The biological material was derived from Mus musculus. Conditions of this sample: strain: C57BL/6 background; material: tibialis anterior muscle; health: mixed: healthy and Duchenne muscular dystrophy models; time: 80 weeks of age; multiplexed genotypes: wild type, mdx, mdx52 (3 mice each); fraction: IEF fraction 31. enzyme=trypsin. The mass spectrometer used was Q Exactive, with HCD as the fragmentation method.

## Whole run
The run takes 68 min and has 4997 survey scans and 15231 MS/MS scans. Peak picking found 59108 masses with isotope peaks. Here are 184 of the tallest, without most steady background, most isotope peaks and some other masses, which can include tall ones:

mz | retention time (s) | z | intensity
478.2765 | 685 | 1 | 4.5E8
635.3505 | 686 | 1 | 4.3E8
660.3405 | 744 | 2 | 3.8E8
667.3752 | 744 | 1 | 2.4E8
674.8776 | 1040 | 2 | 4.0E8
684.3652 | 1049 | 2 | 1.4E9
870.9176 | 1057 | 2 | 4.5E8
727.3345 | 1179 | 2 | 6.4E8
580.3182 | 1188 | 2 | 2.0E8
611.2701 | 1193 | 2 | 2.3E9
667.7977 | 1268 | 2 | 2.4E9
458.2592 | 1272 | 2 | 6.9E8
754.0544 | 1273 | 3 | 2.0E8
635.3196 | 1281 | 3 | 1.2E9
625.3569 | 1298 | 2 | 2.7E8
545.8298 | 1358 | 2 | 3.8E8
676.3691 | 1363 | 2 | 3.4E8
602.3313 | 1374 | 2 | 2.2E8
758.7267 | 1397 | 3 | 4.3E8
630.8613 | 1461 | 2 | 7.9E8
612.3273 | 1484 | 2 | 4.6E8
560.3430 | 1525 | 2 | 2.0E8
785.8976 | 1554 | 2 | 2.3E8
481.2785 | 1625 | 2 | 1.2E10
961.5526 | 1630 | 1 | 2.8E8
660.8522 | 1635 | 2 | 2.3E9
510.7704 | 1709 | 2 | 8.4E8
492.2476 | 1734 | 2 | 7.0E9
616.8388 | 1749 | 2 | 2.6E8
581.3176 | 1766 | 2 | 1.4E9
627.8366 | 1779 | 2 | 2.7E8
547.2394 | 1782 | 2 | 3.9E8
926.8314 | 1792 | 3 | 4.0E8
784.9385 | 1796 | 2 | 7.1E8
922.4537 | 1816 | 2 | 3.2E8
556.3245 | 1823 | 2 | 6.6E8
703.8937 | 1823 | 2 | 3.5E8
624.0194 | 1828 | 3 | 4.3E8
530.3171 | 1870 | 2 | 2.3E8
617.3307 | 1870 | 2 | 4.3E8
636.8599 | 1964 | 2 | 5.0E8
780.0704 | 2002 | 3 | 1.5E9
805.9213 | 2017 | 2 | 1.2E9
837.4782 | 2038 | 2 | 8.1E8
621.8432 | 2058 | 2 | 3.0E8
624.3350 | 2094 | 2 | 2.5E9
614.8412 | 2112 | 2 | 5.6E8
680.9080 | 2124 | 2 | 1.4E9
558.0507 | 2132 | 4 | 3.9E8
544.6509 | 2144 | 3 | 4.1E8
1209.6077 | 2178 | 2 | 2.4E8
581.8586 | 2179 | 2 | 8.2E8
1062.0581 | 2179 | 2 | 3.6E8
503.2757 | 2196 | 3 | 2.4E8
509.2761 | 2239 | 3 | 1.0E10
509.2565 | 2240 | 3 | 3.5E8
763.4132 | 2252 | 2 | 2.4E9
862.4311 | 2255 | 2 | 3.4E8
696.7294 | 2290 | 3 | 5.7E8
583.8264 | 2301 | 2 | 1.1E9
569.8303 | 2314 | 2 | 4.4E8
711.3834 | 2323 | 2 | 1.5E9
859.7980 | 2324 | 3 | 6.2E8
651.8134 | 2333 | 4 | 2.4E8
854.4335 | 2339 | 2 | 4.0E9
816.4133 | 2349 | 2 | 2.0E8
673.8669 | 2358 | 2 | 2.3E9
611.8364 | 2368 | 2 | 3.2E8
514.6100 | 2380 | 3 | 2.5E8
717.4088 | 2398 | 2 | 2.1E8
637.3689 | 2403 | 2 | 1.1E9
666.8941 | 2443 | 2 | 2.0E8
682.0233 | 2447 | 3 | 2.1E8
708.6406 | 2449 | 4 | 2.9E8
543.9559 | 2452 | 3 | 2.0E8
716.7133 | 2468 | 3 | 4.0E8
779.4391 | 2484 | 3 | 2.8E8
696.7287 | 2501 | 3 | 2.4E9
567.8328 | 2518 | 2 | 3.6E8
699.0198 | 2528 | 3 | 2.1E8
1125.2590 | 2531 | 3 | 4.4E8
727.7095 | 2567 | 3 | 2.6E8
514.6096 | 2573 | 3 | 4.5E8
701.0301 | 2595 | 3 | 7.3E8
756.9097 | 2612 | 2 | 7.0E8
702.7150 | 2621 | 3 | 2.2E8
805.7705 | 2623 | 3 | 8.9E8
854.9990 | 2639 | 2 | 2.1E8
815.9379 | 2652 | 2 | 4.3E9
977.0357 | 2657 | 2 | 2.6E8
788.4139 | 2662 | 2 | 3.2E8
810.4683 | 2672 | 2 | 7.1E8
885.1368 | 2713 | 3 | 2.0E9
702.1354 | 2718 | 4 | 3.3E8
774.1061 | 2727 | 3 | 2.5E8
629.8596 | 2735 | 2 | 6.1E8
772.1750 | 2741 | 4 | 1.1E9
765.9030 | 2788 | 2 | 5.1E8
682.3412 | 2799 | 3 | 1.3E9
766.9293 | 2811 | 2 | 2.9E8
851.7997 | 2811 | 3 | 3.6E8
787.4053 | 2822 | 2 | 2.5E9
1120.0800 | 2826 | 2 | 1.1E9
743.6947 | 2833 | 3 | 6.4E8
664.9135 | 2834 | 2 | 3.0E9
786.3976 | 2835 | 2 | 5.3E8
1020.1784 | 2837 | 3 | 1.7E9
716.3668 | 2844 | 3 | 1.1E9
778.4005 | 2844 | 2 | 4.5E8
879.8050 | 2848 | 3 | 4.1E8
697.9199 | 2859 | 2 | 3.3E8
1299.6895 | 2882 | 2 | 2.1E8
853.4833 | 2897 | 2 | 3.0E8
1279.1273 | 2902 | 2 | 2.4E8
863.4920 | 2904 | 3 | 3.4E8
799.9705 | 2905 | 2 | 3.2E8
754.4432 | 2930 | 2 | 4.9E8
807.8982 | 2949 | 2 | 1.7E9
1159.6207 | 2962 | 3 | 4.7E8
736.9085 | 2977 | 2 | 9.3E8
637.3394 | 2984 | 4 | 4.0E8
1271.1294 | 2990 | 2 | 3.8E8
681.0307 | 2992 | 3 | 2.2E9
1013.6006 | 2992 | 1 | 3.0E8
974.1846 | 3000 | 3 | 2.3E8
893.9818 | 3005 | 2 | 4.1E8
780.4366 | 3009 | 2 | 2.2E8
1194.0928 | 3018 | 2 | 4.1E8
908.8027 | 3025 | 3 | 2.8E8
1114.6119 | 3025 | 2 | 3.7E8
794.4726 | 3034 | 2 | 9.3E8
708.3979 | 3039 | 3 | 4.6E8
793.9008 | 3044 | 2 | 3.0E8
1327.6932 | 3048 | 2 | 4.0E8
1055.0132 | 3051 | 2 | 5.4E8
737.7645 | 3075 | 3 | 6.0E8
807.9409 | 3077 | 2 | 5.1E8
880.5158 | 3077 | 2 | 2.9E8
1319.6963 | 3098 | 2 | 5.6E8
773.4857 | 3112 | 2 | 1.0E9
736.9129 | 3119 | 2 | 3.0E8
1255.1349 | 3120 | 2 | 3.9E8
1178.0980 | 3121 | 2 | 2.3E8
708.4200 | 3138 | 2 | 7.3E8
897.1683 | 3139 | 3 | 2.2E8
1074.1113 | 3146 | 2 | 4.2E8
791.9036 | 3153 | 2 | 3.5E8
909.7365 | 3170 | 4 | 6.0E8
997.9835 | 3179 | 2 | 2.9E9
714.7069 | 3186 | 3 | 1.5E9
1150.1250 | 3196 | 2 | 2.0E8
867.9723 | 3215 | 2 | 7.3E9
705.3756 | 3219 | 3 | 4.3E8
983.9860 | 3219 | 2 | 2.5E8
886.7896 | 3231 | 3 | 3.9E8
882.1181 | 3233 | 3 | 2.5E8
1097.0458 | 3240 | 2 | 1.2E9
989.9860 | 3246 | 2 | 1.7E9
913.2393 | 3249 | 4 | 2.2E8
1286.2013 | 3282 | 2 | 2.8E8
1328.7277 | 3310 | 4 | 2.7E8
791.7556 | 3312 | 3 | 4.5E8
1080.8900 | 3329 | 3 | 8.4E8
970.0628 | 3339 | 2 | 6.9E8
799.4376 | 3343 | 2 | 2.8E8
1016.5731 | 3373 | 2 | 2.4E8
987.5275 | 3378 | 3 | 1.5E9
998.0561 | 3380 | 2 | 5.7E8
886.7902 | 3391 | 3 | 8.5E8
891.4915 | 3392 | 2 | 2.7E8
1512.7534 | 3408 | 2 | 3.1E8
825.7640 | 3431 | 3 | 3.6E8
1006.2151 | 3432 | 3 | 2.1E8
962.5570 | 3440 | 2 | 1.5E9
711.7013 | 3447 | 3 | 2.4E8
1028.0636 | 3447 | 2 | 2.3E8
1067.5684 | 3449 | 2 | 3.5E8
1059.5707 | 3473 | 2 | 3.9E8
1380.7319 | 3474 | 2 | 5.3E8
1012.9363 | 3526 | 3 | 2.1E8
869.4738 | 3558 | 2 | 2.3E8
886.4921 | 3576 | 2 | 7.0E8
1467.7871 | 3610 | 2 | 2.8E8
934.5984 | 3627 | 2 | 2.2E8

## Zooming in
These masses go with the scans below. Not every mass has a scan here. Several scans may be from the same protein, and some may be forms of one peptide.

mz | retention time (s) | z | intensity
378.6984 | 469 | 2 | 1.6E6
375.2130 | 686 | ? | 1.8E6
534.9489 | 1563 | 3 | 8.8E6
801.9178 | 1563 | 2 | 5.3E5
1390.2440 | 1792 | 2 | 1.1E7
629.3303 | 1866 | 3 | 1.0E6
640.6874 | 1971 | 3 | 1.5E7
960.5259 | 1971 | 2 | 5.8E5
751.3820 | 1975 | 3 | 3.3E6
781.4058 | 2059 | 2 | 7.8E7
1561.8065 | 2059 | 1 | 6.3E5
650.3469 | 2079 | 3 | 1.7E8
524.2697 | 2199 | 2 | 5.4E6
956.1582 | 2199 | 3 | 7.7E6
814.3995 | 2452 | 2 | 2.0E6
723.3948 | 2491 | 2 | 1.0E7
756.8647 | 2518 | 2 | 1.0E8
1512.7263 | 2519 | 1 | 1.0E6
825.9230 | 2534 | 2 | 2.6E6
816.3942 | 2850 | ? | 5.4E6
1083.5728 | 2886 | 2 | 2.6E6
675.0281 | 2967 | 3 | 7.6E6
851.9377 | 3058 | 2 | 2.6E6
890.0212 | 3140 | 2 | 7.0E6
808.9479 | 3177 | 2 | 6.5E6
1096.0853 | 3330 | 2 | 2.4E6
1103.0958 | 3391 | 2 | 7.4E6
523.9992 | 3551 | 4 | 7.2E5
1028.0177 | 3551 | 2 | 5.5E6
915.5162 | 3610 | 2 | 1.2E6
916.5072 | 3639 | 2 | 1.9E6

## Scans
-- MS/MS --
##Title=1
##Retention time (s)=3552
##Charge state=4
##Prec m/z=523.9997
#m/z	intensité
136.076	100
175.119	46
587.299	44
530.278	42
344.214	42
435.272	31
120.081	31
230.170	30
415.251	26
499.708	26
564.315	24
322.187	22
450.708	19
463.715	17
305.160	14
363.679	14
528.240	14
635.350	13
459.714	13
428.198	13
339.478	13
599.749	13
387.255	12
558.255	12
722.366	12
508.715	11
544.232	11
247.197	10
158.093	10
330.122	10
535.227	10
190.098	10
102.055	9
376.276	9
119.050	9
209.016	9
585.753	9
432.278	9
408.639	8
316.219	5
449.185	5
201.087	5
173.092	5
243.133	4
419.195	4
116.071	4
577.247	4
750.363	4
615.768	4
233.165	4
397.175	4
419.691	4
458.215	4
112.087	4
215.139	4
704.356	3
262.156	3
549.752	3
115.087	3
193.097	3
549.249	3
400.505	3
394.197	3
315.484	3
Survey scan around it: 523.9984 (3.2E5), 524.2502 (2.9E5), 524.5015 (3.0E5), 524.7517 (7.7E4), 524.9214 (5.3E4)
Possible sequences:
1. [+229.1629]-NADGYIDAEELAEIFR + a calcium ion in place of two protons (+37.947 Da) (site open) | 90%
Source protein: Troponin C, skeletal muscle (Tnnc2, P20801)
Matched peaks: Imm-E 102.06, Imm-R-NH3 112.09, Imm-F 120.08, Imm-Y 136.08, y1-NH3 158.09, internal AE-CO 173.09, y1 175.12, internal AE 201.09, internal EI-CO 215.14, tag ion 230.17, internal EI 243.13, y2-NH3 305.16, a1 316.22, y2 322.19, b1 344.21, a2 387.26, b2 415.25, y3 435.27, y7++ 458.22, b3 530.28, y9-H2O++ 549.25, y9-H2O++ M+1 549.75, y9++ 558.26, y4 564.32, b4 587.30, y10++ 615.77, y5 635.35, a5 722.37, b5 750.36

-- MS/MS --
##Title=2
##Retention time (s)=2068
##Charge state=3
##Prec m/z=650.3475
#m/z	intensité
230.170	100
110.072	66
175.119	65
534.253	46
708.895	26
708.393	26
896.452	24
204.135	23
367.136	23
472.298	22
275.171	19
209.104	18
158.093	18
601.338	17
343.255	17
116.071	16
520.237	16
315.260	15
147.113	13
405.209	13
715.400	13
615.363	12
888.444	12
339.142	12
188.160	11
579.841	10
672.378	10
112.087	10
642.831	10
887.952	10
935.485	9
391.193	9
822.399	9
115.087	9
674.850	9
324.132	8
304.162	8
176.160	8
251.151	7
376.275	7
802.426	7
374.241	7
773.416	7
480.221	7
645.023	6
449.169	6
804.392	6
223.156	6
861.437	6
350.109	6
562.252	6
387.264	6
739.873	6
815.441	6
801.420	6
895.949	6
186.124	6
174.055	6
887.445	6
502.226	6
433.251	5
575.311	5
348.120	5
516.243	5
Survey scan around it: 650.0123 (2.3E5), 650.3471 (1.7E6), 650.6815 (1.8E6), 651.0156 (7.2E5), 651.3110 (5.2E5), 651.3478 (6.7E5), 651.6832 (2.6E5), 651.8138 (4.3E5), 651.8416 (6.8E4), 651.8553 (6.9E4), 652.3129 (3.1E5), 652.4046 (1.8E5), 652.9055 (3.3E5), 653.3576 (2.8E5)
Possible sequences:
1. [+229.1629]-LEEAEK[+229.1629]AADE[+14.0157]SER | 60%
2. [+229.1629]-LEEAEK[+229.1629]AADESE[+14.0157]R | 15%
3. [+229.1629]-LEEAEK[+229.1629]AAD[+14.0157]ESER | 10%
Localization is not certain.
Source protein: Tropomyosin alpha-1 chain (Tpm1, P58771) (or a close relative)
Matched peaks (best match): Imm-R-NH3 112.09, y1-NH3 158.09, y1 175.12, tag ion 230.17, y2 304.16, a1 315.26, b1 343.26, y3 391.19, b2 472.30, y4-H2O 516.24, y4 534.25, b6++ 579.84, b3 601.34, b7++ 615.36, b4 672.38, y10++ 674.85, b9++ 708.39, b9++ M+1 708.90, b5 801.42, b12++ 887.95

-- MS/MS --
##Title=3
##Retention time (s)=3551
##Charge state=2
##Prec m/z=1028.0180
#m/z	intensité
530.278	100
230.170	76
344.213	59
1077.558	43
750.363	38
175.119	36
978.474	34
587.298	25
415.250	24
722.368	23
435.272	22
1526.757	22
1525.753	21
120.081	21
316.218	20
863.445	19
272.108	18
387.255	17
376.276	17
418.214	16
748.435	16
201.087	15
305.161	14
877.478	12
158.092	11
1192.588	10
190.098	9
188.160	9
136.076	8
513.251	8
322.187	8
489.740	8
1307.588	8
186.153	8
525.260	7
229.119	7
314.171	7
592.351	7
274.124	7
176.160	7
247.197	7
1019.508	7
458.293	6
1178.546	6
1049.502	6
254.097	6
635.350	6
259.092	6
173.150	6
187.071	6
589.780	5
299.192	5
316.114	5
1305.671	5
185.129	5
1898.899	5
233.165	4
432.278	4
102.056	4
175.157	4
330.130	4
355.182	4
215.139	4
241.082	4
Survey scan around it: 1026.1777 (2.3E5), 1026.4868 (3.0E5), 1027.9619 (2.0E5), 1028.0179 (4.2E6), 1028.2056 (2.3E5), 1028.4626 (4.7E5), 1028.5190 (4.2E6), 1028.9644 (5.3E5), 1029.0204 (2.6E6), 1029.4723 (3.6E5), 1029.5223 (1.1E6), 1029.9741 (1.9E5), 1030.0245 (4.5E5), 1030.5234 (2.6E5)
Against scan 1, the neutral mass is about 37.95 Da lighter. The peaks in common include that scan's b2, b3, b4, b5, y1, y2, y3 and y5.
Possible sequences:
1. [+229.1629]-NADGYIDAEELAEIFR | 99%
Source protein: Troponin C, skeletal muscle (Tnnc2, P20801)
Matched peaks: Imm-E 102.06, Imm-F 120.08, Imm-Y 136.08, y1-NH3 158.09, y1 175.12, internal LA 185.13, internal AD 187.07, internal AE 201.09, internal ID 229.12, tag ion 230.17, internal EE-H2O 241.08, internal EE 259.09, y2-NH3 305.16, internal ELA 314.17, internal DAE 316.11, a1 316.22, y2 322.19, internal AEE 330.13, b1 344.21, a2 387.26, b2 415.25, y3 435.27, b3-NH3 513.25, b3 530.28, b4 587.30, y5 635.35, a5 722.37, y6 748.44, b5 750.36, b6 863.45, y7 877.48, b7 978.47, precursor-NH3++ 1019.51, b8 1049.50, y9 1077.56, b9 1178.55, y10 1192.59, y11 1305.67, b10 1307.59, y13 1525.75, y13 M+1 1526.76

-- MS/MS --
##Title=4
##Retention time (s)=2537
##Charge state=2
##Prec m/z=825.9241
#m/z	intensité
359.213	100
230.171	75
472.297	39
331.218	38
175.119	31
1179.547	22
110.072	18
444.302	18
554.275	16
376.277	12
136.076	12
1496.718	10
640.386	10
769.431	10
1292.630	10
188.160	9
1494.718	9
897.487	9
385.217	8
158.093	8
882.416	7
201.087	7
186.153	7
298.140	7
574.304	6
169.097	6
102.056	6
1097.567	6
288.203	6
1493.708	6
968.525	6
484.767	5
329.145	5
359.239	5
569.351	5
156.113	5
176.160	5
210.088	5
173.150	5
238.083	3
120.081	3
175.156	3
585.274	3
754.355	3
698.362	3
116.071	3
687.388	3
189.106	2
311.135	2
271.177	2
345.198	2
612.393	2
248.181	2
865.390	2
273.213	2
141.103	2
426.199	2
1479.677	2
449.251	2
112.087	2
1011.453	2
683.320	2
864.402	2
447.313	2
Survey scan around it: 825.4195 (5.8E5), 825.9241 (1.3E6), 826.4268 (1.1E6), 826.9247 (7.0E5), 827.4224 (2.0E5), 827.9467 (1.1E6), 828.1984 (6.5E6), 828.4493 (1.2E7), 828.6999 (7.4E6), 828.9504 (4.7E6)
Possible sequences:
1. [+229.1629]-ELPAEQAEYCIR | 99%
Source protein: Alpha-actinin-3 (Actn3, O88990)
Matched peaks: Imm-E 102.06, Imm-R-NH3 112.09, Imm-Y 136.08, internal PA-CO 141.10, y1-NH3 158.09, internal PA 169.10, y1 175.12, internal AE 201.09, tag ion 230.17, y2-NH3 271.18, y2 288.20, internal PAE 298.14, internal AEQ-H2O 311.14, internal AEQ 329.15, a1 331.22, b1 359.21, internal PAEQ 426.20, a2 444.30, b2 472.30, y4 554.28, b3 569.35, a4 612.39, b4 640.39, y5 683.32, y6 754.36, b5 769.43, y7-H2O 864.40, y7-NH3 865.39, y7 882.42, b6 897.49, b7 968.53, y8 1011.45, b8 1097.57, y10 1179.55, y11 1292.63

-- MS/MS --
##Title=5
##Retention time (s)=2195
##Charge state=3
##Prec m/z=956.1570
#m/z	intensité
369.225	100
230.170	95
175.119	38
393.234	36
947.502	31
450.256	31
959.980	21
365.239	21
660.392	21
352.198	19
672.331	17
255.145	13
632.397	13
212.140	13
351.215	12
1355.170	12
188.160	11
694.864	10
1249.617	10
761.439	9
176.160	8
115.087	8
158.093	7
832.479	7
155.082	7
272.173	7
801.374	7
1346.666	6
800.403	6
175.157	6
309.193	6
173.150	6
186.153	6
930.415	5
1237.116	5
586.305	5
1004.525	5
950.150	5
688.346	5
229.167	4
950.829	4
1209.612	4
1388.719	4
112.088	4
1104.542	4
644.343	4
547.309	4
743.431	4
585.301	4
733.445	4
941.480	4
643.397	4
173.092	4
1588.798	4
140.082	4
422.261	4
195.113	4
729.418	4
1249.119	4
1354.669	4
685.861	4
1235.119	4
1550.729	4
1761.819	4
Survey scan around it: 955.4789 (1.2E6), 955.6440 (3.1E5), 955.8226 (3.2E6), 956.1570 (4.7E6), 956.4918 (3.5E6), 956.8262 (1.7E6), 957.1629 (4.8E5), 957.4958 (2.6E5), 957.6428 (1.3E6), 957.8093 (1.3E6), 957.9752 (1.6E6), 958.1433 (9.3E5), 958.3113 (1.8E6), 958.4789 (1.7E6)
Possible sequences:
1. [+229.1629]-YGPLTADGTTAAETK[+229.1629]EESSEPPR selected as M+1 | 99%
Source protein: Tenascin XB (Tnxb, A0A5F8MPH8)
Matched peaks: Imm-R-NH3 112.09, internal GP 155.08, y1-NH3 158.09, internal TA 173.09, y1 175.12, internal PP 195.11, tag ion 230.17, y2-NH3 255.15, y2 272.17, y3-H2O 351.22, y3-NH3 352.20, a1 365.24, y3 369.23, b1 393.23, a2 422.26, b2 450.26, b3 547.31, y5 585.30, y5 M+1 586.31, a4 632.40, y9++ 644.34, b4 660.39, y6 672.33, y10-H2O++ 685.86, y10++ 694.86, a5 733.45, b5-H2O 743.43, b5 761.44, y7 801.37, b6 832.48, y8 930.42, b7 947.50, precursor-NH3+++ 950.15, y16++ 959.98, b8 1004.53, y22++ 1237.12, b20++ 1249.12, b20++ M+1 1249.62, y10 1388.72, y12 1588.80

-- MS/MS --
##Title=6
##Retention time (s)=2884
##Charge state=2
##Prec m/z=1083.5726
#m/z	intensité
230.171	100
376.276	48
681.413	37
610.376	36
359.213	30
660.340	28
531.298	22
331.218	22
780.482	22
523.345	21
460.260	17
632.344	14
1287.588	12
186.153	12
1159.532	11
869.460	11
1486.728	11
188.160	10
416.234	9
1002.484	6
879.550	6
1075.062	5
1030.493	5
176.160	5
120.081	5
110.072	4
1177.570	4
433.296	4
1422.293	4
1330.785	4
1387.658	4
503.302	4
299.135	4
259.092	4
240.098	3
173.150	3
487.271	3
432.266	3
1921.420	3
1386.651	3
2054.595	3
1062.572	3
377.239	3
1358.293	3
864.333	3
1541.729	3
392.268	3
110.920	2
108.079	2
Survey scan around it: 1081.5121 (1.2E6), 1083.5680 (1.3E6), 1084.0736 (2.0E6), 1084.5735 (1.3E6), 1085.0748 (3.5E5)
Possible sequences:
1. [+229.1629]-ETAETD[-18.0106]TAEQVVASFK[+229.1629] | 65%
2. [+229.1629]-ETAETDT[-18.0106]AEQVVASFK[+229.1629] | 10%
3. [+229.1629]-ETAET[-18.0106]DTAEQVVASFK[+229.1629] | 5%
4. [+229.1629]-ETAETDTAE[-18.0106]QVVASFK[+229.1629] | 5%
Localization is not certain.
Source protein: Alpha-actinin-3 (Actn3, O88990)
Matched peaks (best match): Imm-F 120.08, tag ion 230.17, a1 331.22, b1 359.21, y1 376.28, a2 432.27, b2 460.26, a3 503.30, y2 523.35, b3 531.30, y3 610.38, a4 632.34, b4 660.34, y4 681.41, y5 780.48, y6 879.55, b8 1030.49, precursor-NH3++ 1075.06, b9 1159.53, b10 1287.59, b11 1386.65, b11 M+1 1387.66

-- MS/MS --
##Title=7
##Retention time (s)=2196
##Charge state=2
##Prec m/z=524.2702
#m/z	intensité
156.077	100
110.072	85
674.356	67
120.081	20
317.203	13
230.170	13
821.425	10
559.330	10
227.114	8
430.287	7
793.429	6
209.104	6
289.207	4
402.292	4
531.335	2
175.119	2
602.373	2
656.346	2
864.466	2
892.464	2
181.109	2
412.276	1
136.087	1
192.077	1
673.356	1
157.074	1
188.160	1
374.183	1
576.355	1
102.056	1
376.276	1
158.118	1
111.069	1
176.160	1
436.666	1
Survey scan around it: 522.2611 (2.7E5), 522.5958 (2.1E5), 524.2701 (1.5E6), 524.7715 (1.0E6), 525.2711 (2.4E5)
Possible sequences:
1. [+229.1629]-SIEDFAH | 50%
2. [+229.1629]-SLEDFAH | 50%
The I/L forms fit the peaks equally well.
Source protein: Isocitrate dehydrogenase [NADP] cytoplasmic (Idh1, O88844) (or a close relative)
Matched peaks (best match): Imm-E 102.06, Imm-H 110.07, Imm-F 120.08, y1 156.08, y2-H2O 209.10, y2 227.11, tag ion 230.17, a1 289.21, b1 317.20, y3 374.18, a2 402.29, b2-H2O 412.28, b2 430.29, a3 531.34, b3 559.33, b4-H2O 656.35, b4 674.36, a5 793.43, b5 821.43, a6 864.47, b6 892.46

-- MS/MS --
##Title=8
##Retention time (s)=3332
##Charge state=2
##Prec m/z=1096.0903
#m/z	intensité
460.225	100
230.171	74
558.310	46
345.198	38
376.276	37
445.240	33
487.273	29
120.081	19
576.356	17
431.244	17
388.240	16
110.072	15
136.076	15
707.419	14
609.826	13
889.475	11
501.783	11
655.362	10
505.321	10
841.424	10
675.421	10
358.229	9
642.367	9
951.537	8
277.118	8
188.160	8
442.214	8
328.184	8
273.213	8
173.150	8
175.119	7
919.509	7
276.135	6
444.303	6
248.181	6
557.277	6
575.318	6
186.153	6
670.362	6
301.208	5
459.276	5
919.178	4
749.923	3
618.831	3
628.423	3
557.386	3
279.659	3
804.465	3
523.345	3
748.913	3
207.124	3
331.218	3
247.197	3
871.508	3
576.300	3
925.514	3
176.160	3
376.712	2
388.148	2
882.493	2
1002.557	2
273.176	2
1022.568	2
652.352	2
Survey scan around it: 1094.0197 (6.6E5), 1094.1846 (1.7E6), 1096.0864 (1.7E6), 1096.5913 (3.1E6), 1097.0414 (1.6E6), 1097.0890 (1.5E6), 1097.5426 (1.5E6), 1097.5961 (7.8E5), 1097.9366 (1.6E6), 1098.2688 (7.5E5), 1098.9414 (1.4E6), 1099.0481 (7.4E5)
Possible sequences:
1. [+229.1629]-DDPIGNLNTAFEVAEK[+229.1629] | 99%
Source protein: Alpha-actinin-3 (Actn3, O88990)
Matched peaks: Imm-F 120.08, tag ion 230.17, b1 345.20, y1 376.28, b2-H2O 442.21, b2 460.23, y2 505.32, b3 557.28, y3 576.36, a4 642.37, b4-H2O 652.35, b4 670.36, y4 675.42, y5 804.47, b6 841.42, y6 951.54, y7 1022.57

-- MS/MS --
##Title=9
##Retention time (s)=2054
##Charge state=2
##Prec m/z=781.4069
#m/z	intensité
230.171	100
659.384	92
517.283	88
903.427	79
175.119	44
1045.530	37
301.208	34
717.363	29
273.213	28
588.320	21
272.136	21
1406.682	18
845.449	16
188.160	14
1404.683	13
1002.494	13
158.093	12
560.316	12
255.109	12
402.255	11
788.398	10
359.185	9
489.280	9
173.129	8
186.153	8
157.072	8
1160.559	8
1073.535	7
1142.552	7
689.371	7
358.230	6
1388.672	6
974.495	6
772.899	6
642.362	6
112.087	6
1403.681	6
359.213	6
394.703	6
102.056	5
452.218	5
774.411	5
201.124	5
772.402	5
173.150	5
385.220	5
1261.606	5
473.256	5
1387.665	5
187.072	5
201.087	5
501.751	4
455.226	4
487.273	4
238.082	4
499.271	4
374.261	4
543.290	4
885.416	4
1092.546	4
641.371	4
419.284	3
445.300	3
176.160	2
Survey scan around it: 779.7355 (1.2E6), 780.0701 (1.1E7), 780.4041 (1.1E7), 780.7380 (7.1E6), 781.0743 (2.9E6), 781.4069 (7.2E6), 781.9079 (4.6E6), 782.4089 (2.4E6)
Possible sequences:
1. [+229.1629]-ATDAEADVASLNR | 99%
Source protein: Tropomyosin alpha-1 chain (Tpm1, P58771) (or a close relative)
Matched peaks: Imm-E 102.06, Imm-R-NH3 112.09, y1-NH3 158.09, internal SL-CO 173.13, y1 175.12, internal DA 187.07, internal AE 201.09, internal SL 201.12, tag ion 230.17, y2-NH3 272.14, a1 273.21, b1 301.21, a2 374.26, y3-NH3 385.22, b2 402.26, y4 489.28, b3-H2O 499.27, b3 517.28, y5-NH3 543.29, y5 560.32, b4 588.32, y6-H2O 641.37, y6-NH3 642.36, y6 659.38, a5 689.37, b5 717.36, precursor-H2O++ 772.40, precursor-NH3++ 772.90, y7 774.41, b6 788.40, y8 845.45, b7-H2O 885.42, b7 903.43, y9 974.50, b8 1002.49, y10 1045.53, b9 1073.54, b10-H2O 1142.55, b10 1160.56, y12 1261.61

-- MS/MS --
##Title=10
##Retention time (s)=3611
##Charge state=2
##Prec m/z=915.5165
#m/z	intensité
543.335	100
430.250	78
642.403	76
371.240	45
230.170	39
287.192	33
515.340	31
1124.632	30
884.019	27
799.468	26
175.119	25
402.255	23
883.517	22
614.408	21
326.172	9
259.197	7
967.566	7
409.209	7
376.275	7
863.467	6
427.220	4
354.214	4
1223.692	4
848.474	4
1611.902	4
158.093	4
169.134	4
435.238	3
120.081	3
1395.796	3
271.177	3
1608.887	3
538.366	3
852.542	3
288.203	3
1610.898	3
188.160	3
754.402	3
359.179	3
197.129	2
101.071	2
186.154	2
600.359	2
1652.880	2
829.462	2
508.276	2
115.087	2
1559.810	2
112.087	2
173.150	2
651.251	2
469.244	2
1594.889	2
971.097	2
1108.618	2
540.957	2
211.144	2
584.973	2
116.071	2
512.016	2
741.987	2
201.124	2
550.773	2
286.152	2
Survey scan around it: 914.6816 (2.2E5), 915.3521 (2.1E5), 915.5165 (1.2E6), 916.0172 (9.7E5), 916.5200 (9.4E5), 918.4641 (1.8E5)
Possible sequences:
1. [+229.1629]-GE[+14.0157]LVPLDTVLDM[+15.9949]LR | 90%
Source protein: Adenylate kinase isoenzyme 1 (Ak1, Q9R0Y5)
Matched peaks: Imm-R-NH3 112.09, y1-NH3 158.09, internal VP-CO 169.13, y1 175.12, internal VP 197.13, internal TV 201.12, internal PL 211.14, tag ion 230.17, a1 259.20, y2-NH3 271.18, b1 287.19, y2 288.20, internal PLD 326.17, y3-CH4SO 371.24, a2 402.26, internal PLDT 427.22, b2 430.25, y3 435.24, a3 515.34, b3 543.34, a4 614.41, b4 642.40, y7-CH4SO 799.47, b6 852.54, y7 863.47, precursor-CH4SO++ 883.52, precursor-CH4SO++ M+1 884.02, b7 967.57, y10-CH4SO 1124.63, b11 1395.80

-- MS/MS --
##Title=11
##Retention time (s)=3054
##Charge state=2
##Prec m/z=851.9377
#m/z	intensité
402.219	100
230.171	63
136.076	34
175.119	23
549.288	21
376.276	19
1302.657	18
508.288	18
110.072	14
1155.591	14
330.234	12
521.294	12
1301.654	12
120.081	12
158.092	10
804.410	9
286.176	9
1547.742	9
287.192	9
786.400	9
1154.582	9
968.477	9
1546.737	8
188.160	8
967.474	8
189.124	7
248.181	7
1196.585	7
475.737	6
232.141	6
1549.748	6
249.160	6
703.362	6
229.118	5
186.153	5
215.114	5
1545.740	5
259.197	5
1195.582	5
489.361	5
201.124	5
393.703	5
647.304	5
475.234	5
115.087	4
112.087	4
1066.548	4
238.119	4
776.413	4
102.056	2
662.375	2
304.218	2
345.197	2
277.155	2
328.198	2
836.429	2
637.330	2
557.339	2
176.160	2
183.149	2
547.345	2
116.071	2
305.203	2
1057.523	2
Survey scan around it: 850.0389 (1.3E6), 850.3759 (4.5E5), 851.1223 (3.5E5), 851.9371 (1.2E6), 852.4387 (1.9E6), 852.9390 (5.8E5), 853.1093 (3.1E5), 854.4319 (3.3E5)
Possible sequences:
1. [+229.1629]-GDFPGTYVEYIGR | 99%
Source protein: Phosphatidylinositol 3-kinase regulatory subunit alpha (Pik3r1, P26450)
Matched peaks: Imm-E 102.06, Imm-R-NH3 112.09, Imm-F 120.08, Imm-Y 136.08, y1-NH3 158.09, y1 175.12, internal VE-CO 201.12, y2-NH3 215.11, internal VE 229.12, tag ion 230.17, y2 232.14, internal YI-CO 249.16, a1 259.20, internal YI 277.16, b1 287.19, y3-NH3 328.20, b2 402.22, y4 508.29, a3 521.29, b3 549.29, y5 637.33, internal PGTYVE 647.30, b5 703.36, a6 776.41, b6-H2O 786.40, b6 804.41, b7 967.47, b7 M+1 968.48, y9 1057.52, b8 1066.55, y10 1154.58, b9 1195.58, b9 M+1 1196.59, y11 1301.65, y11 M+1 1302.66

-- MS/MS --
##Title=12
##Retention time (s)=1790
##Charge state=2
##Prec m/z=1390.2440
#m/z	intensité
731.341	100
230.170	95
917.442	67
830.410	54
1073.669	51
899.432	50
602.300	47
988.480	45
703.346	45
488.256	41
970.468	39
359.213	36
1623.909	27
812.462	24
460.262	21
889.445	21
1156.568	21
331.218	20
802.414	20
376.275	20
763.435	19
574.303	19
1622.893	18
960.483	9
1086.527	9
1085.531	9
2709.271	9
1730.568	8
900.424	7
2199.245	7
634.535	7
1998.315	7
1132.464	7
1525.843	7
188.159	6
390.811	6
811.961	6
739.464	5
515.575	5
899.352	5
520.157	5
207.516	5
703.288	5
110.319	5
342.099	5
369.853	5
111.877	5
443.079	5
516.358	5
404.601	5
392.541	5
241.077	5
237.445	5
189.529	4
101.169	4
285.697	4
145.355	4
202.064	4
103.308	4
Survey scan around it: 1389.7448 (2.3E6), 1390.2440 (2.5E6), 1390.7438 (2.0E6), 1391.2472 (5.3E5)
Possible sequences:
1. [+229.1629]-EENEVSAPAPPPEEPNK[+229.1629]EK[+229.1629] selected as M+1 | 99%
Source protein: a variant or close relative of Myosin-binding protein C, slow-type (Mybpc1, D3YU50)
Matched peaks: tag ion 230.17, a1 331.22, b1 359.21, y1 376.28, a2 460.26, b2 488.26, a3 574.30, b3 602.30, a4 703.35, b4 731.34, y9++ 763.44, a5 802.41, y10++ 811.96, y10++ M+1 812.46, b5 830.41, a6 889.45, b6-H2O 899.43, b6 917.44, a7 960.48, b7-H2O 970.47, b7 988.48, y5 1073.67, b8 1085.53, b8 M+1 1086.53, b9 1156.57

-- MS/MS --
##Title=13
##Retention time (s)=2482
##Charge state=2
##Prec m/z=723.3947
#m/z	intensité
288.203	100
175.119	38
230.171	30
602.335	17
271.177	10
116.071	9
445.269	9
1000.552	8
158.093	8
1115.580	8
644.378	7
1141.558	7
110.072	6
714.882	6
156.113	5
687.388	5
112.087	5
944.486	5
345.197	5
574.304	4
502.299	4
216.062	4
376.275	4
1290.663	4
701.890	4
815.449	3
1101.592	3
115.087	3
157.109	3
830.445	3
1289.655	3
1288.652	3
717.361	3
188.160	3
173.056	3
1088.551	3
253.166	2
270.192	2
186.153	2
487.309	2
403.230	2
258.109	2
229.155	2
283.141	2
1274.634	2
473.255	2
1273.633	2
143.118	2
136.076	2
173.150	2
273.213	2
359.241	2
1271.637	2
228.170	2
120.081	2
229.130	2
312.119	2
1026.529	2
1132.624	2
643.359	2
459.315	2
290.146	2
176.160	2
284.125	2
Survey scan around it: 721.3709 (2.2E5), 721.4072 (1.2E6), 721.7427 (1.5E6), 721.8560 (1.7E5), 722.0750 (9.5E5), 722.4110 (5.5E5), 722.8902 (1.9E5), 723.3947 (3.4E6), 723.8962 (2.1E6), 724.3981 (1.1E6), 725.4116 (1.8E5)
Possible sequences:
1. [+229.1629]-DQTLQEE[+14.0157]LAR | 90%
Source protein: Alpha-actinin-3 (Actn3, O88990)
Matched peaks: Imm-R-NH3 112.09, y1-H2O 157.11, y1-NH3 158.09, y1 175.12, y2-NH3 229.13, tag ion 230.17, b1 345.20, y3 359.24, b2 473.26, y4 502.30, b3 574.30, b4 687.39, precursor-NH3++ 714.88, b5 815.45, b6 944.49, y9 1101.59

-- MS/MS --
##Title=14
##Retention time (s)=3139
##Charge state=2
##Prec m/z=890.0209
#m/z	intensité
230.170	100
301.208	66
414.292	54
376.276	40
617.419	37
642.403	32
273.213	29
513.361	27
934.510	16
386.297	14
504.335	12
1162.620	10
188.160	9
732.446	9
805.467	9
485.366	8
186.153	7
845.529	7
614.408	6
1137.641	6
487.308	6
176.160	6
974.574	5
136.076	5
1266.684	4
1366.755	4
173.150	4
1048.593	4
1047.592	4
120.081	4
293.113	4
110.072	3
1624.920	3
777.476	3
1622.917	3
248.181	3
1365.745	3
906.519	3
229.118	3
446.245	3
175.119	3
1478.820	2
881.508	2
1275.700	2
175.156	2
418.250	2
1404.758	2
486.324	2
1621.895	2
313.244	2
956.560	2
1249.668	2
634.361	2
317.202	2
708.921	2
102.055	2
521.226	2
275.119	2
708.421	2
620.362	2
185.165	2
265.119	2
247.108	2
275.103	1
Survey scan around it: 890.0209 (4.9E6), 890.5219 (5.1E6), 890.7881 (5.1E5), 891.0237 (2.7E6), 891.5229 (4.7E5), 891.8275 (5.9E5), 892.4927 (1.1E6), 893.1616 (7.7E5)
Possible sequences:
1. [+229.1629]-ALVEYEIDLQK[+229.1629] | 99%
Source protein: Poly [ADP-ribose] polymerase 1 (Parp1, P11103)
Matched peaks: Imm-E 102.06, Imm-Y 136.08, internal VE 229.12, tag ion 230.17, internal EY-CO 265.12, a1 273.21, internal EY-H2O 275.10, internal EY 293.11, b1 301.21, y1 376.28, a2 386.30, b2 414.29, a3 485.37, y2-H2O 486.32, y2-NH3 487.31, y2 504.34, b3 513.36, internal VEYE 521.23, a4 614.41, y3 617.42, b4 642.40, y4 732.45, a5 777.48, b5 805.47, y5 845.53, precursor-NH3++ 881.51, a6 906.52, b6 934.51, y6-H2O 956.56, y6 974.57, b7 1047.59, b7 M+1 1048.59, y7 1137.64, b8 1162.62, y8 1266.68, b9 1275.70, y9 1365.75, y9 M+1 1366.76, y10 1478.82

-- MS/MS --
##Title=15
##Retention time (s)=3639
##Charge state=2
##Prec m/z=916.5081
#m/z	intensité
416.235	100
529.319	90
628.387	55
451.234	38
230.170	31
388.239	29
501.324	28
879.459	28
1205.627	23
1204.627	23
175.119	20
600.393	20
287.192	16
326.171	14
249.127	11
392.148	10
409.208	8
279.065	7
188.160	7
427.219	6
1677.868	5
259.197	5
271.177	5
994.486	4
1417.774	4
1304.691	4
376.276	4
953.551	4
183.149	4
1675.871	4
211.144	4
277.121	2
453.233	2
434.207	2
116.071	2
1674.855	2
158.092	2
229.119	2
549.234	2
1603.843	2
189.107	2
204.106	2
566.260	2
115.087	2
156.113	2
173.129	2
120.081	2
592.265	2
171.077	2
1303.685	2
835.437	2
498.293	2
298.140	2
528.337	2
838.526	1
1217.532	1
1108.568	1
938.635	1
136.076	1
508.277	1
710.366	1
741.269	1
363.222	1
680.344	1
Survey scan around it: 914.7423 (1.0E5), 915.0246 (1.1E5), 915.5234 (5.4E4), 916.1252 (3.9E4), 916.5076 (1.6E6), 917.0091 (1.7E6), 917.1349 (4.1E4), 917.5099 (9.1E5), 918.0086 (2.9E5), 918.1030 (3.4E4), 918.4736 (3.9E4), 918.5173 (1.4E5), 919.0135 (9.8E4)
Possible sequences:
1. [+229.1629]-GELVPLDTVLDM[+31.9898]LR | 90%
Source protein: Adenylate kinase isoenzyme 1 (Ak1, Q9R0Y5)
Matched peaks: y1-NH3 158.09, y1 175.12, internal PL-CO 183.15, internal PL 211.14, internal LD 229.12, tag ion 230.17, internal M[+31.9898]L-CO 249.13, a1 259.20, y2-NH3 271.18, internal M[+31.9898]L 277.12, internal DM[+31.9898] 279.07, b1 287.19, internal PLD 326.17, a2 388.24, internal LDM[+31.9898] 392.15, b2 416.24, internal PLDT 427.22, y3-NH3 434.21, y3 451.23, a3 501.32, b3 529.32, y4-NH3 549.23, y4 566.26, a4 600.39, b4 628.39, b6 838.53, y7 879.46, b7 953.55, y8 994.49, y10 1204.63, y10 M+1 1205.63, y11 1303.69

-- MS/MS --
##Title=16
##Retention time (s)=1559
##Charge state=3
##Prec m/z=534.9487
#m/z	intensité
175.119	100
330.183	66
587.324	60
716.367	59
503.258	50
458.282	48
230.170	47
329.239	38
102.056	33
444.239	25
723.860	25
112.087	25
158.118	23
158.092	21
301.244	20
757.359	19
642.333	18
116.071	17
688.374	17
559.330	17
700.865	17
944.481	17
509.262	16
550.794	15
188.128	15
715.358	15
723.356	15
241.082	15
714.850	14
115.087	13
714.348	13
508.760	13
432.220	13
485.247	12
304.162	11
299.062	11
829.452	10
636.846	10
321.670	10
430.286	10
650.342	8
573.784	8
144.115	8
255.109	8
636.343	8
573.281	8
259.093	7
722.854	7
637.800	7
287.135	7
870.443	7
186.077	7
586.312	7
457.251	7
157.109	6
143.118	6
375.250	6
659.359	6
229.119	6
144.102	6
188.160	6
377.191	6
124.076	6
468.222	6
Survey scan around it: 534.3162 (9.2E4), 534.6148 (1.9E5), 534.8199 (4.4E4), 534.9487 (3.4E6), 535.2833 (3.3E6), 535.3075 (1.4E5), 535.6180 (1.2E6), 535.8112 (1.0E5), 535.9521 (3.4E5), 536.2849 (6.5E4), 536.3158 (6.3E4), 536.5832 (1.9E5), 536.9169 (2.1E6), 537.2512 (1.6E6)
Possible sequences:
1. [+229.1629]-VEEELDRAQER | 99%
Source protein: Tropomyosin alpha-1 chain (Tpm1, P58771) (or a close relative)
Matched peaks: Imm-E 102.06, Imm-R-NH3 112.09, y1-H2O 157.11, y1-NH3 158.09, y1 175.12, internal LD 229.12, tag ion 230.17, internal EE-H2O 241.08, internal EE 259.09, y2-NH3 287.14, a1 301.24, y2 304.16, y5-NH3++ 321.67, b1 329.24, y5++ 330.18, a2 430.29, y3 432.22, y7++ 444.24, b2 458.28, y4-H2O 485.25, y4 503.26, y8++ 508.76, y8++ M+1 509.26, b7++ 550.79, a3 559.33, y9++ 573.28, y9++ M+1 573.78, b8++ 586.31, b3 587.32, y10++ 637.80, y5-NH3 642.33, b9++ 650.34, y5 659.36, a4 688.37, b4 716.37, y6-NH3 757.36, b5 829.45, y7-NH3 870.44, b6 944.48

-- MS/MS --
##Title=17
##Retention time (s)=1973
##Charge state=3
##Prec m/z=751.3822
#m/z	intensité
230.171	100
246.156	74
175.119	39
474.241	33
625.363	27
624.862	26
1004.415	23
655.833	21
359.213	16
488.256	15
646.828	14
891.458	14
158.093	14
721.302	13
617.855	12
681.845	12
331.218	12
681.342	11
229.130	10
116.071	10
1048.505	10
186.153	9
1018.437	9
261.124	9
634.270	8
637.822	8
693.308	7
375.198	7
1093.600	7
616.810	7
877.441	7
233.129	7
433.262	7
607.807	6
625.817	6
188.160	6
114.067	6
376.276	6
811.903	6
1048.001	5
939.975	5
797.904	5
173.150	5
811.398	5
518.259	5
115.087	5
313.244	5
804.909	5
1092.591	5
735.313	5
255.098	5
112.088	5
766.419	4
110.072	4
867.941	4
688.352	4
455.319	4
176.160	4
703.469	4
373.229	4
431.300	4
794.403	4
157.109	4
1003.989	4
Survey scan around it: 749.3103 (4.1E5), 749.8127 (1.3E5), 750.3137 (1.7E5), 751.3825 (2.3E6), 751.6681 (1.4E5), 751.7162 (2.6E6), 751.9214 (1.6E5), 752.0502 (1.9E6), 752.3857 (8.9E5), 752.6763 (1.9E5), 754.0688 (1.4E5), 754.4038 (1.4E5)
Possible sequences:
1. [+229.1629]-EDC[+57.0215]SPADK[+229.1629]PYIE[+14.0157]EAR | 85%
2. [+229.1629]-EDC[+57.0215]SPADK[+229.1629]PYIEE[+14.0157]AR | 5%
Localization is not certain.
Source protein: Carboxymethylenebutenolidase homolog (Cmbl, Q8R1G2)
Matched peaks (best match): Imm-R-NH3 112.09, y1-H2O 157.11, y1-NH3 158.09, y1 175.12, y2-NH3 229.13, tag ion 230.17, internal PY-CO 233.13, y2 246.16, internal PY 261.12, a1 331.22, b1 359.21, y3 375.20, internal K[+229.1629]P 455.32, b2 474.24, y4 518.26, y8++ 624.86, y8++ M+1 625.36, b3 634.27, b8++ 681.34, b8++ M+1 681.85, a4 693.31, b4 721.30, y11++ 766.42, y6 794.40, b10++ 811.40, b10++ M+1 811.90, b11++ 867.94, y7 891.46, b13++ 1003.99, b7 1004.42

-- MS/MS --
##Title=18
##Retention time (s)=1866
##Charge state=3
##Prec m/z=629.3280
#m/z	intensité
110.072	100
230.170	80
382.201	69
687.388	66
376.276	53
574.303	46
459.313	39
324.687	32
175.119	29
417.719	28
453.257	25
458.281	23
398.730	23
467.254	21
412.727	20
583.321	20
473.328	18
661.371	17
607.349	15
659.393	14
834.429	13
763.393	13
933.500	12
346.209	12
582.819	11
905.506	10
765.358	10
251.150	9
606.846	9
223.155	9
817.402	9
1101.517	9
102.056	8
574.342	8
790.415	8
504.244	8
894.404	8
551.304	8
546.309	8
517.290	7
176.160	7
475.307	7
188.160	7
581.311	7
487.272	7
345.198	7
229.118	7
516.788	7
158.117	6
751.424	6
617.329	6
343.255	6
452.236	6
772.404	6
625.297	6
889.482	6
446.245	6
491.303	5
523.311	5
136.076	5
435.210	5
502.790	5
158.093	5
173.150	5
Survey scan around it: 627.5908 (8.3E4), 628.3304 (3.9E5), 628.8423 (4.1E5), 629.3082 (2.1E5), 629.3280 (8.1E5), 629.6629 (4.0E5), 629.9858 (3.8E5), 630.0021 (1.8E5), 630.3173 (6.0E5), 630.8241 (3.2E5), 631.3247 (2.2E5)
Possible sequences:
1. [+229.1629]-RFDDAVVQ[+0.9840]SDM[+15.9949]K[+229.1629] | 95%
Source protein: Heat shock cognate 71 kDa protein (Hspa8, P63017)
Matched peaks: tag ion 230.17, b3++ 324.69, y1 376.28, b4++ 382.20, b5++ 417.72, y2-CH4SO 459.31, b6++ 467.25, b7++ 516.79, b7++ M+1 517.29, y2 523.31, y3-CH4SO 574.34, b8++ 581.31, y4-CH4SO 661.37, b4 763.39, y5-CH4SO 790.42, b5-NH3 817.40, b5 834.43, y6-CH4SO 889.48, a6 905.51, b6 933.50

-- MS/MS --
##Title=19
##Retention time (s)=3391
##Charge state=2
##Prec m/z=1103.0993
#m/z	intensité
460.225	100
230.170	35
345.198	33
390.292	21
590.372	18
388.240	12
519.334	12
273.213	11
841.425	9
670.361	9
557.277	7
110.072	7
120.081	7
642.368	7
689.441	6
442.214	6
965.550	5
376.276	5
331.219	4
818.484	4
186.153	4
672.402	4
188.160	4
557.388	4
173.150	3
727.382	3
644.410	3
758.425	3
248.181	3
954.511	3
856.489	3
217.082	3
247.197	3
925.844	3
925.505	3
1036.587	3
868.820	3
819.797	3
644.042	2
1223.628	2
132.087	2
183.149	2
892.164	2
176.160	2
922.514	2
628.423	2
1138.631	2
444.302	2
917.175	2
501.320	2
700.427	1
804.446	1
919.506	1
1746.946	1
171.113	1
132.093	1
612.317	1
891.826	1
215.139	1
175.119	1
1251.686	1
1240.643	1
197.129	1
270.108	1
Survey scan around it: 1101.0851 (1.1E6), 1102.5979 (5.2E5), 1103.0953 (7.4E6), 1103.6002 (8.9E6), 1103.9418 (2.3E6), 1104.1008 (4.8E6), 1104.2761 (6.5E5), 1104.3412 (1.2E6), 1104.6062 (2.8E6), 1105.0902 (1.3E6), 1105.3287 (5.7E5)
Compared with scan 8, the neutral mass is about 14.02 Da heavier. Shared peaks include that scan's b1, b2, b3, b4, b6 and y1. Shifted by that mass: scan 8's y2 to 519.33, y3 to 590.37, y4 to 689.44, y5 to 818.48, y6 to 965.55.
Possible sequences:
1. [+229.1629]-DDPIGNLNTAFEVAE[+14.0157]K[+229.1629] | 90%
Source protein: Alpha-actinin-3 (Actn3, O88990)
Matched peaks: Imm-F 120.08, internal IG 171.11, tag ion 230.17, b1 345.20, y1 376.28, b2-H2O 442.21, b2 460.23, y2-H2O 501.32, y2 519.33, b3 557.28, y3 590.37, a4 642.37, b4 670.36, y4 689.44, b5 727.38, y5 818.48, b6 841.43, b7 954.51, y6 965.55, y7 1036.59, b10 1240.64, y9 1251.69

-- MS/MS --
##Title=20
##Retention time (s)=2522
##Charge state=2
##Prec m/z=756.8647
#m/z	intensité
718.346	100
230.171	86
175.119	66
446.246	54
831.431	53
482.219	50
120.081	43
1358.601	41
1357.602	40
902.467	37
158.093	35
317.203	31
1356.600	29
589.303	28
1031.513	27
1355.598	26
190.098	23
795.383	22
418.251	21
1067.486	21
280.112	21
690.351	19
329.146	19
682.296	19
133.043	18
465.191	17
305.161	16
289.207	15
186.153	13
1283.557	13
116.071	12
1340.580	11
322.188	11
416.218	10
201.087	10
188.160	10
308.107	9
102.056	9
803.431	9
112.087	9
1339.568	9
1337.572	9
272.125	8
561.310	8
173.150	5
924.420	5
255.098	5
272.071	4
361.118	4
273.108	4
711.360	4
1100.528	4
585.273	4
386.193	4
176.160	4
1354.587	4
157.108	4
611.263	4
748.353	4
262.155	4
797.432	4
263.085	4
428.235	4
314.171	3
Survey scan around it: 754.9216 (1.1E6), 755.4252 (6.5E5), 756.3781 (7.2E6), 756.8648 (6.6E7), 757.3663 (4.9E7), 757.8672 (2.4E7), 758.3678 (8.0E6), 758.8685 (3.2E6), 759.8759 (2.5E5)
Possible sequences:
1. [+229.1629]-SEE[+14.0157]ELAEC[+57.0215]FR | 90%
Source protein: Troponin C, skeletal muscle (Tnnc2, P20801)
Matched peaks: Imm-E 102.06, Imm-R-NH3 112.09, Imm-F 120.08, Imm-C(cam) 133.04, y1-H2O 157.11, y1-NH3 158.09, y1 175.12, internal AE 201.09, tag ion 230.17, internal EE[+14.0157]-H2O 255.10, internal EE[+14.0157] 273.11, internal C[+57.0215]F-CO 280.11, a1 289.21, y2-NH3 305.16, internal C[+57.0215]F 308.11, internal ELA 314.17, b1 317.20, y2 322.19, internal AEC[+57.0215] 361.12, internal E[+14.0157]EL 386.19, a2 418.25, b2-H2O 428.24, b2 446.25, y3-NH3 465.19, y3 482.22, a3 561.31, b3 589.30, y4 611.26, y5 682.30, a4 690.35, b4 718.35, precursor-NH3++ 748.35, y6 795.38, a5 803.43, b5 831.43, b6 902.47, y7 924.42, b7 1031.51, y8 1067.49

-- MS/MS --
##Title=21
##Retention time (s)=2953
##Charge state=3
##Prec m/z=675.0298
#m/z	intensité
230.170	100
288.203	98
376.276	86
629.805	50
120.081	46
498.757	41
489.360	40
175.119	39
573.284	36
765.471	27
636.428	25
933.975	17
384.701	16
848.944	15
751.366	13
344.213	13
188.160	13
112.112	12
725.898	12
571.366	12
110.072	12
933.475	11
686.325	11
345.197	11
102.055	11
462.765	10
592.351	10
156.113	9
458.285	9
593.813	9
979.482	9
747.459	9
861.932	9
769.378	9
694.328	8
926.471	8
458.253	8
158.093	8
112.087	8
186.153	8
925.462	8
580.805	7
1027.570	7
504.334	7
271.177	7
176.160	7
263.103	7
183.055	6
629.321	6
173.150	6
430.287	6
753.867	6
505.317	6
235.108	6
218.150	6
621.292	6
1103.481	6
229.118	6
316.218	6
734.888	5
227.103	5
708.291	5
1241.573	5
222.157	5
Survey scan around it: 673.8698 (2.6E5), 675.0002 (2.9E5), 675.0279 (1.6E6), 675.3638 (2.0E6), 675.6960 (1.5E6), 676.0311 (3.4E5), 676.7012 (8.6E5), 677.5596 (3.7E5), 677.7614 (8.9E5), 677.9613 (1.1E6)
Possible sequences:
1. [+229.1629]-NNDGRID[-18.0106]FDEFLK[+229.1629] | 25%
Source protein: Troponin C, skeletal muscle (Tnnc2, P20801), if the peptide is right
Matched peaks: Imm-E 102.06, Imm-R-NH3 112.09, Imm-F 120.08, tag ion 230.17, internal FD-CO 235.11, internal FD 263.10, a1 316.22, b1 344.21, y1 376.28, b5-H2O++ 384.70, b2 458.25, y2 489.36, b7++ 498.76, b3 573.28, b9-NH3++ 621.29, b9++ 629.81, y3 636.43, b10++ 694.33, y10++ 725.90, y4-H2O 747.46, y4 765.47, b5-NH3 769.38, b7-NH3 979.48, y6 1027.57, b9-NH3 1241.57

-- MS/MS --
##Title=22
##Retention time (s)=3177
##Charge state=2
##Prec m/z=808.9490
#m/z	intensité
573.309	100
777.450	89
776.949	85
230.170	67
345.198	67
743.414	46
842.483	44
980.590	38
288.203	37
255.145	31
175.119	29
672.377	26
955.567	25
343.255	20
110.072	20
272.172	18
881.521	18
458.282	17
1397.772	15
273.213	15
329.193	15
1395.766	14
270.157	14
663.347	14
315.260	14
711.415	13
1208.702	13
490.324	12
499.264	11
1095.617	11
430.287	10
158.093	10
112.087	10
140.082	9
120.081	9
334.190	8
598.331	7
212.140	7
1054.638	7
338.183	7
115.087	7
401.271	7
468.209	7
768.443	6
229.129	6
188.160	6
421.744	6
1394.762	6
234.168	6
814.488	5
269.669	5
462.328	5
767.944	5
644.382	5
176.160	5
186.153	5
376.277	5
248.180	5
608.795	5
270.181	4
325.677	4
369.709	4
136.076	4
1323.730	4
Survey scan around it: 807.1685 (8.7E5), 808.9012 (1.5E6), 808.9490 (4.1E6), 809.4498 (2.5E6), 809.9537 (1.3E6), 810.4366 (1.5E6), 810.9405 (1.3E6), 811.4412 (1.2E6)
Possible sequences:
1. [+229.1629]-DLDVAVLVGSM[+15.9949]PR | 99%
Source protein: Malate dehydrogenase, cytoplasmic (Mdh1, P14152)
Matched peaks: Imm-R-NH3 112.09, y1-NH3 158.09, y1 175.12, tag ion 230.17, y2-NH3 255.15, internal VAV 270.18, y2 272.17, b1 345.20, a2 430.29, b2 458.28, y5-CH4SO 499.26, b3 573.31, y6-CH4SO 598.33, a4 644.38, b4 672.38, y7-CH4SO 711.42, b5 743.41, precursor-CH4SO++ 776.95, precursor-CH4SO++ M+1 777.45, a6 814.49, b6 842.48, y9-CH4SO 881.52, b7 955.57, y10-CH4SO 980.59, b8 1054.64, y11-CH4SO 1095.62, y12-CH4SO 1208.70

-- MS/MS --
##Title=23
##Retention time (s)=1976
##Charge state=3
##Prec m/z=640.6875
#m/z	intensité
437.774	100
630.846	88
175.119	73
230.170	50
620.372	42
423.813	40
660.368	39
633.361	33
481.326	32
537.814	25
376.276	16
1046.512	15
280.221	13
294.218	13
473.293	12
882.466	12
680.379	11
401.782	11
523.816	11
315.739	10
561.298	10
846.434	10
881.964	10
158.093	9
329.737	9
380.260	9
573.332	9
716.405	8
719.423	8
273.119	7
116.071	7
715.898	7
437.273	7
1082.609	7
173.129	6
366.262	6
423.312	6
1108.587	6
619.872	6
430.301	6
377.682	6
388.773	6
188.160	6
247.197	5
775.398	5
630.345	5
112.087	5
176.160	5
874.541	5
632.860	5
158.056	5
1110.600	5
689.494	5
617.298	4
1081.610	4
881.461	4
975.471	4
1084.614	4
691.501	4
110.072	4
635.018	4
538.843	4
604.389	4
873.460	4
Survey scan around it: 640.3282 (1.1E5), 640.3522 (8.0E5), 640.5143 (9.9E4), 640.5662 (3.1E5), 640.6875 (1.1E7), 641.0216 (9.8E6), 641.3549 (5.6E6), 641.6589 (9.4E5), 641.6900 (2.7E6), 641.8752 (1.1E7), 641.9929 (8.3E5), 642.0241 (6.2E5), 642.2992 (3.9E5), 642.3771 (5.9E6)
Possible sequences:
1. [+229.1629]-K[+229.1629]ATDAEADVASLN[+0.9840]R | 99%
Source protein: Tropomyosin alpha-1 chain (Tpm1, P58771) (or a close relative)
Matched peaks: Imm-R-NH3 112.09, y1-NH3 158.09, y1 175.12, tag ion 230.17, y2-NH3 273.12, b1++ 294.22, b2++ 329.74, b3++ 380.26, b4++ 437.77, b5++ 473.29, b6++ 537.81, y5 561.30, b7++ 573.33, b8++ 630.85, y6 660.37, b9++ 680.38, b10++ 715.90, b10++ M+1 716.41, y7 775.40, y8 846.43, b4 874.54, y9 975.47, y10 1046.51

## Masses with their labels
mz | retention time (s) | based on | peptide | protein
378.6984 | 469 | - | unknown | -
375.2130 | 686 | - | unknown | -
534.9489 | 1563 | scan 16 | [+229.1629]-VEEELDRAQER | Tpm1 (or a close relative)
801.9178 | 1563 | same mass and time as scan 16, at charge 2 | [+229.1629]-VEEELDRAQER | Tpm1 (or a close relative)
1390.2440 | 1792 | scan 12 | [+229.1629]-EENEVSAPAPPPEEPNK[+229.1629]EK[+229.1629] selected as M+1 | a variant or close relative of Mybpc1
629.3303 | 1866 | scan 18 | [+229.1629]-RFDDAVVQ[+0.9840]SDM[+15.9949]K[+229.1629] | Hspa8
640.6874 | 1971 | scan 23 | [+229.1629]-K[+229.1629]ATDAEADVASLN[+0.9840]R | Tpm1 (or a close relative)
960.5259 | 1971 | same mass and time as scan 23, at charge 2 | [+229.1629]-K[+229.1629]ATDAEADVASLN[+0.9840]R | Tpm1 (or a close relative)
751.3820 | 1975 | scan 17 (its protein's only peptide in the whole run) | [+229.1629]-EDC[+57.0215]SPADK[+229.1629]PYIE[+14.0157]EAR (site uncertain) | Cmbl (rests on one peptide)
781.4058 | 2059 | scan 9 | [+229.1629]-ATDAEADVASLNR | Tpm1 (or a close relative)
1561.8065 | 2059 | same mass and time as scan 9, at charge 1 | [+229.1629]-ATDAEADVASLNR | Tpm1 (or a close relative)
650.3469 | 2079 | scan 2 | [+229.1629]-LEEAEK[+229.1629]AADE[+14.0157]SER (site uncertain) | Tpm1 (or a close relative)
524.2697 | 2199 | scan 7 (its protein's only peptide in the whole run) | [+229.1629]-SIEDFAH (I or L uncertain) | Idh1 (or a close relative) (rests on one peptide)
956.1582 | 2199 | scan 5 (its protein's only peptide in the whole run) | [+229.1629]-YGPLTADGTTAAETK[+229.1629]EESSEPPR selected as M+1 | Tnxb (rests on one peptide)
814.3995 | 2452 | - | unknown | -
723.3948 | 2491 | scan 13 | [+229.1629]-DQTLQEE[+14.0157]LAR | Actn3
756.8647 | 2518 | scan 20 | [+229.1629]-SEE[+14.0157]ELAEC[+57.0215]FR | Tnnc2
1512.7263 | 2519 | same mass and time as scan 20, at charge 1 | [+229.1629]-SEE[+14.0157]ELAEC[+57.0215]FR | Tnnc2
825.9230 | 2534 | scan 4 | [+229.1629]-ELPAEQAEYCIR | Actn3
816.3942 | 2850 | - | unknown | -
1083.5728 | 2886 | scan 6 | [+229.1629]-ETAETD[-18.0106]TAEQVVASFK[+229.1629] (site uncertain) | Actn3
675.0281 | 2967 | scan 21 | [+229.1629]-NNDGRID[-18.0106]FDEFLK[+229.1629] (only a guess) | Tnnc2, if the peptide is right
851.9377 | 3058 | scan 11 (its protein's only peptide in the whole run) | [+229.1629]-GDFPGTYVEYIGR | Pik3r1 (rests on one peptide)
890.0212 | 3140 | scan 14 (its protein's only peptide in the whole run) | [+229.1629]-ALVEYEIDLQK[+229.1629] | Parp1 (rests on one peptide)
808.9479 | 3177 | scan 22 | [+229.1629]-DLDVAVLVGSM[+15.9949]PR | Mdh1
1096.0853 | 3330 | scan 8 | [+229.1629]-DDPIGNLNTAFEVAEK[+229.1629] | Actn3
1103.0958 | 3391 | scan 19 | [+229.1629]-DDPIGNLNTAFEVAE[+14.0157]K[+229.1629] | Actn3
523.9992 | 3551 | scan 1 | [+229.1629]-NADGYIDAEELAEIFR and a calcium ion in place of two protons (+37.947 Da), position not fixed by the fragments | Tnnc2
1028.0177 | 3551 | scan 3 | [+229.1629]-NADGYIDAEELAEIFR | Tnnc2
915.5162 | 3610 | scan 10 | [+229.1629]-GE[+14.0157]LVPLDTVLDM[+15.9949]LR | Ak1
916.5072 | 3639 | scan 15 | [+229.1629]-GELVPLDTVLDM[+31.9898]LR | Ak1

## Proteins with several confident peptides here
- Scans 1, 3 and 20: 2 peptides of Troponin C, skeletal muscle (Tnnc2, P20801). These scans cover residues 92-101 and 106-121 of its 160 residues. Scan 21 may belong here too.
- Scans 2, 9, 16 and 23: 4 peptides of Tropomyosin alpha-1 chain (Tpm1, P58771). These scans cover residues 77-90, 95-105 and 113-125 of its 284 residues. Each could also come from a close relative.
- Scans 4, 6, 8, 13 and 19: 4 peptides of Alpha-actinin-3 (Actn3, O88990). These scans cover residues 212-227, 628-637, 827-842 and 859-870 of its 900 residues.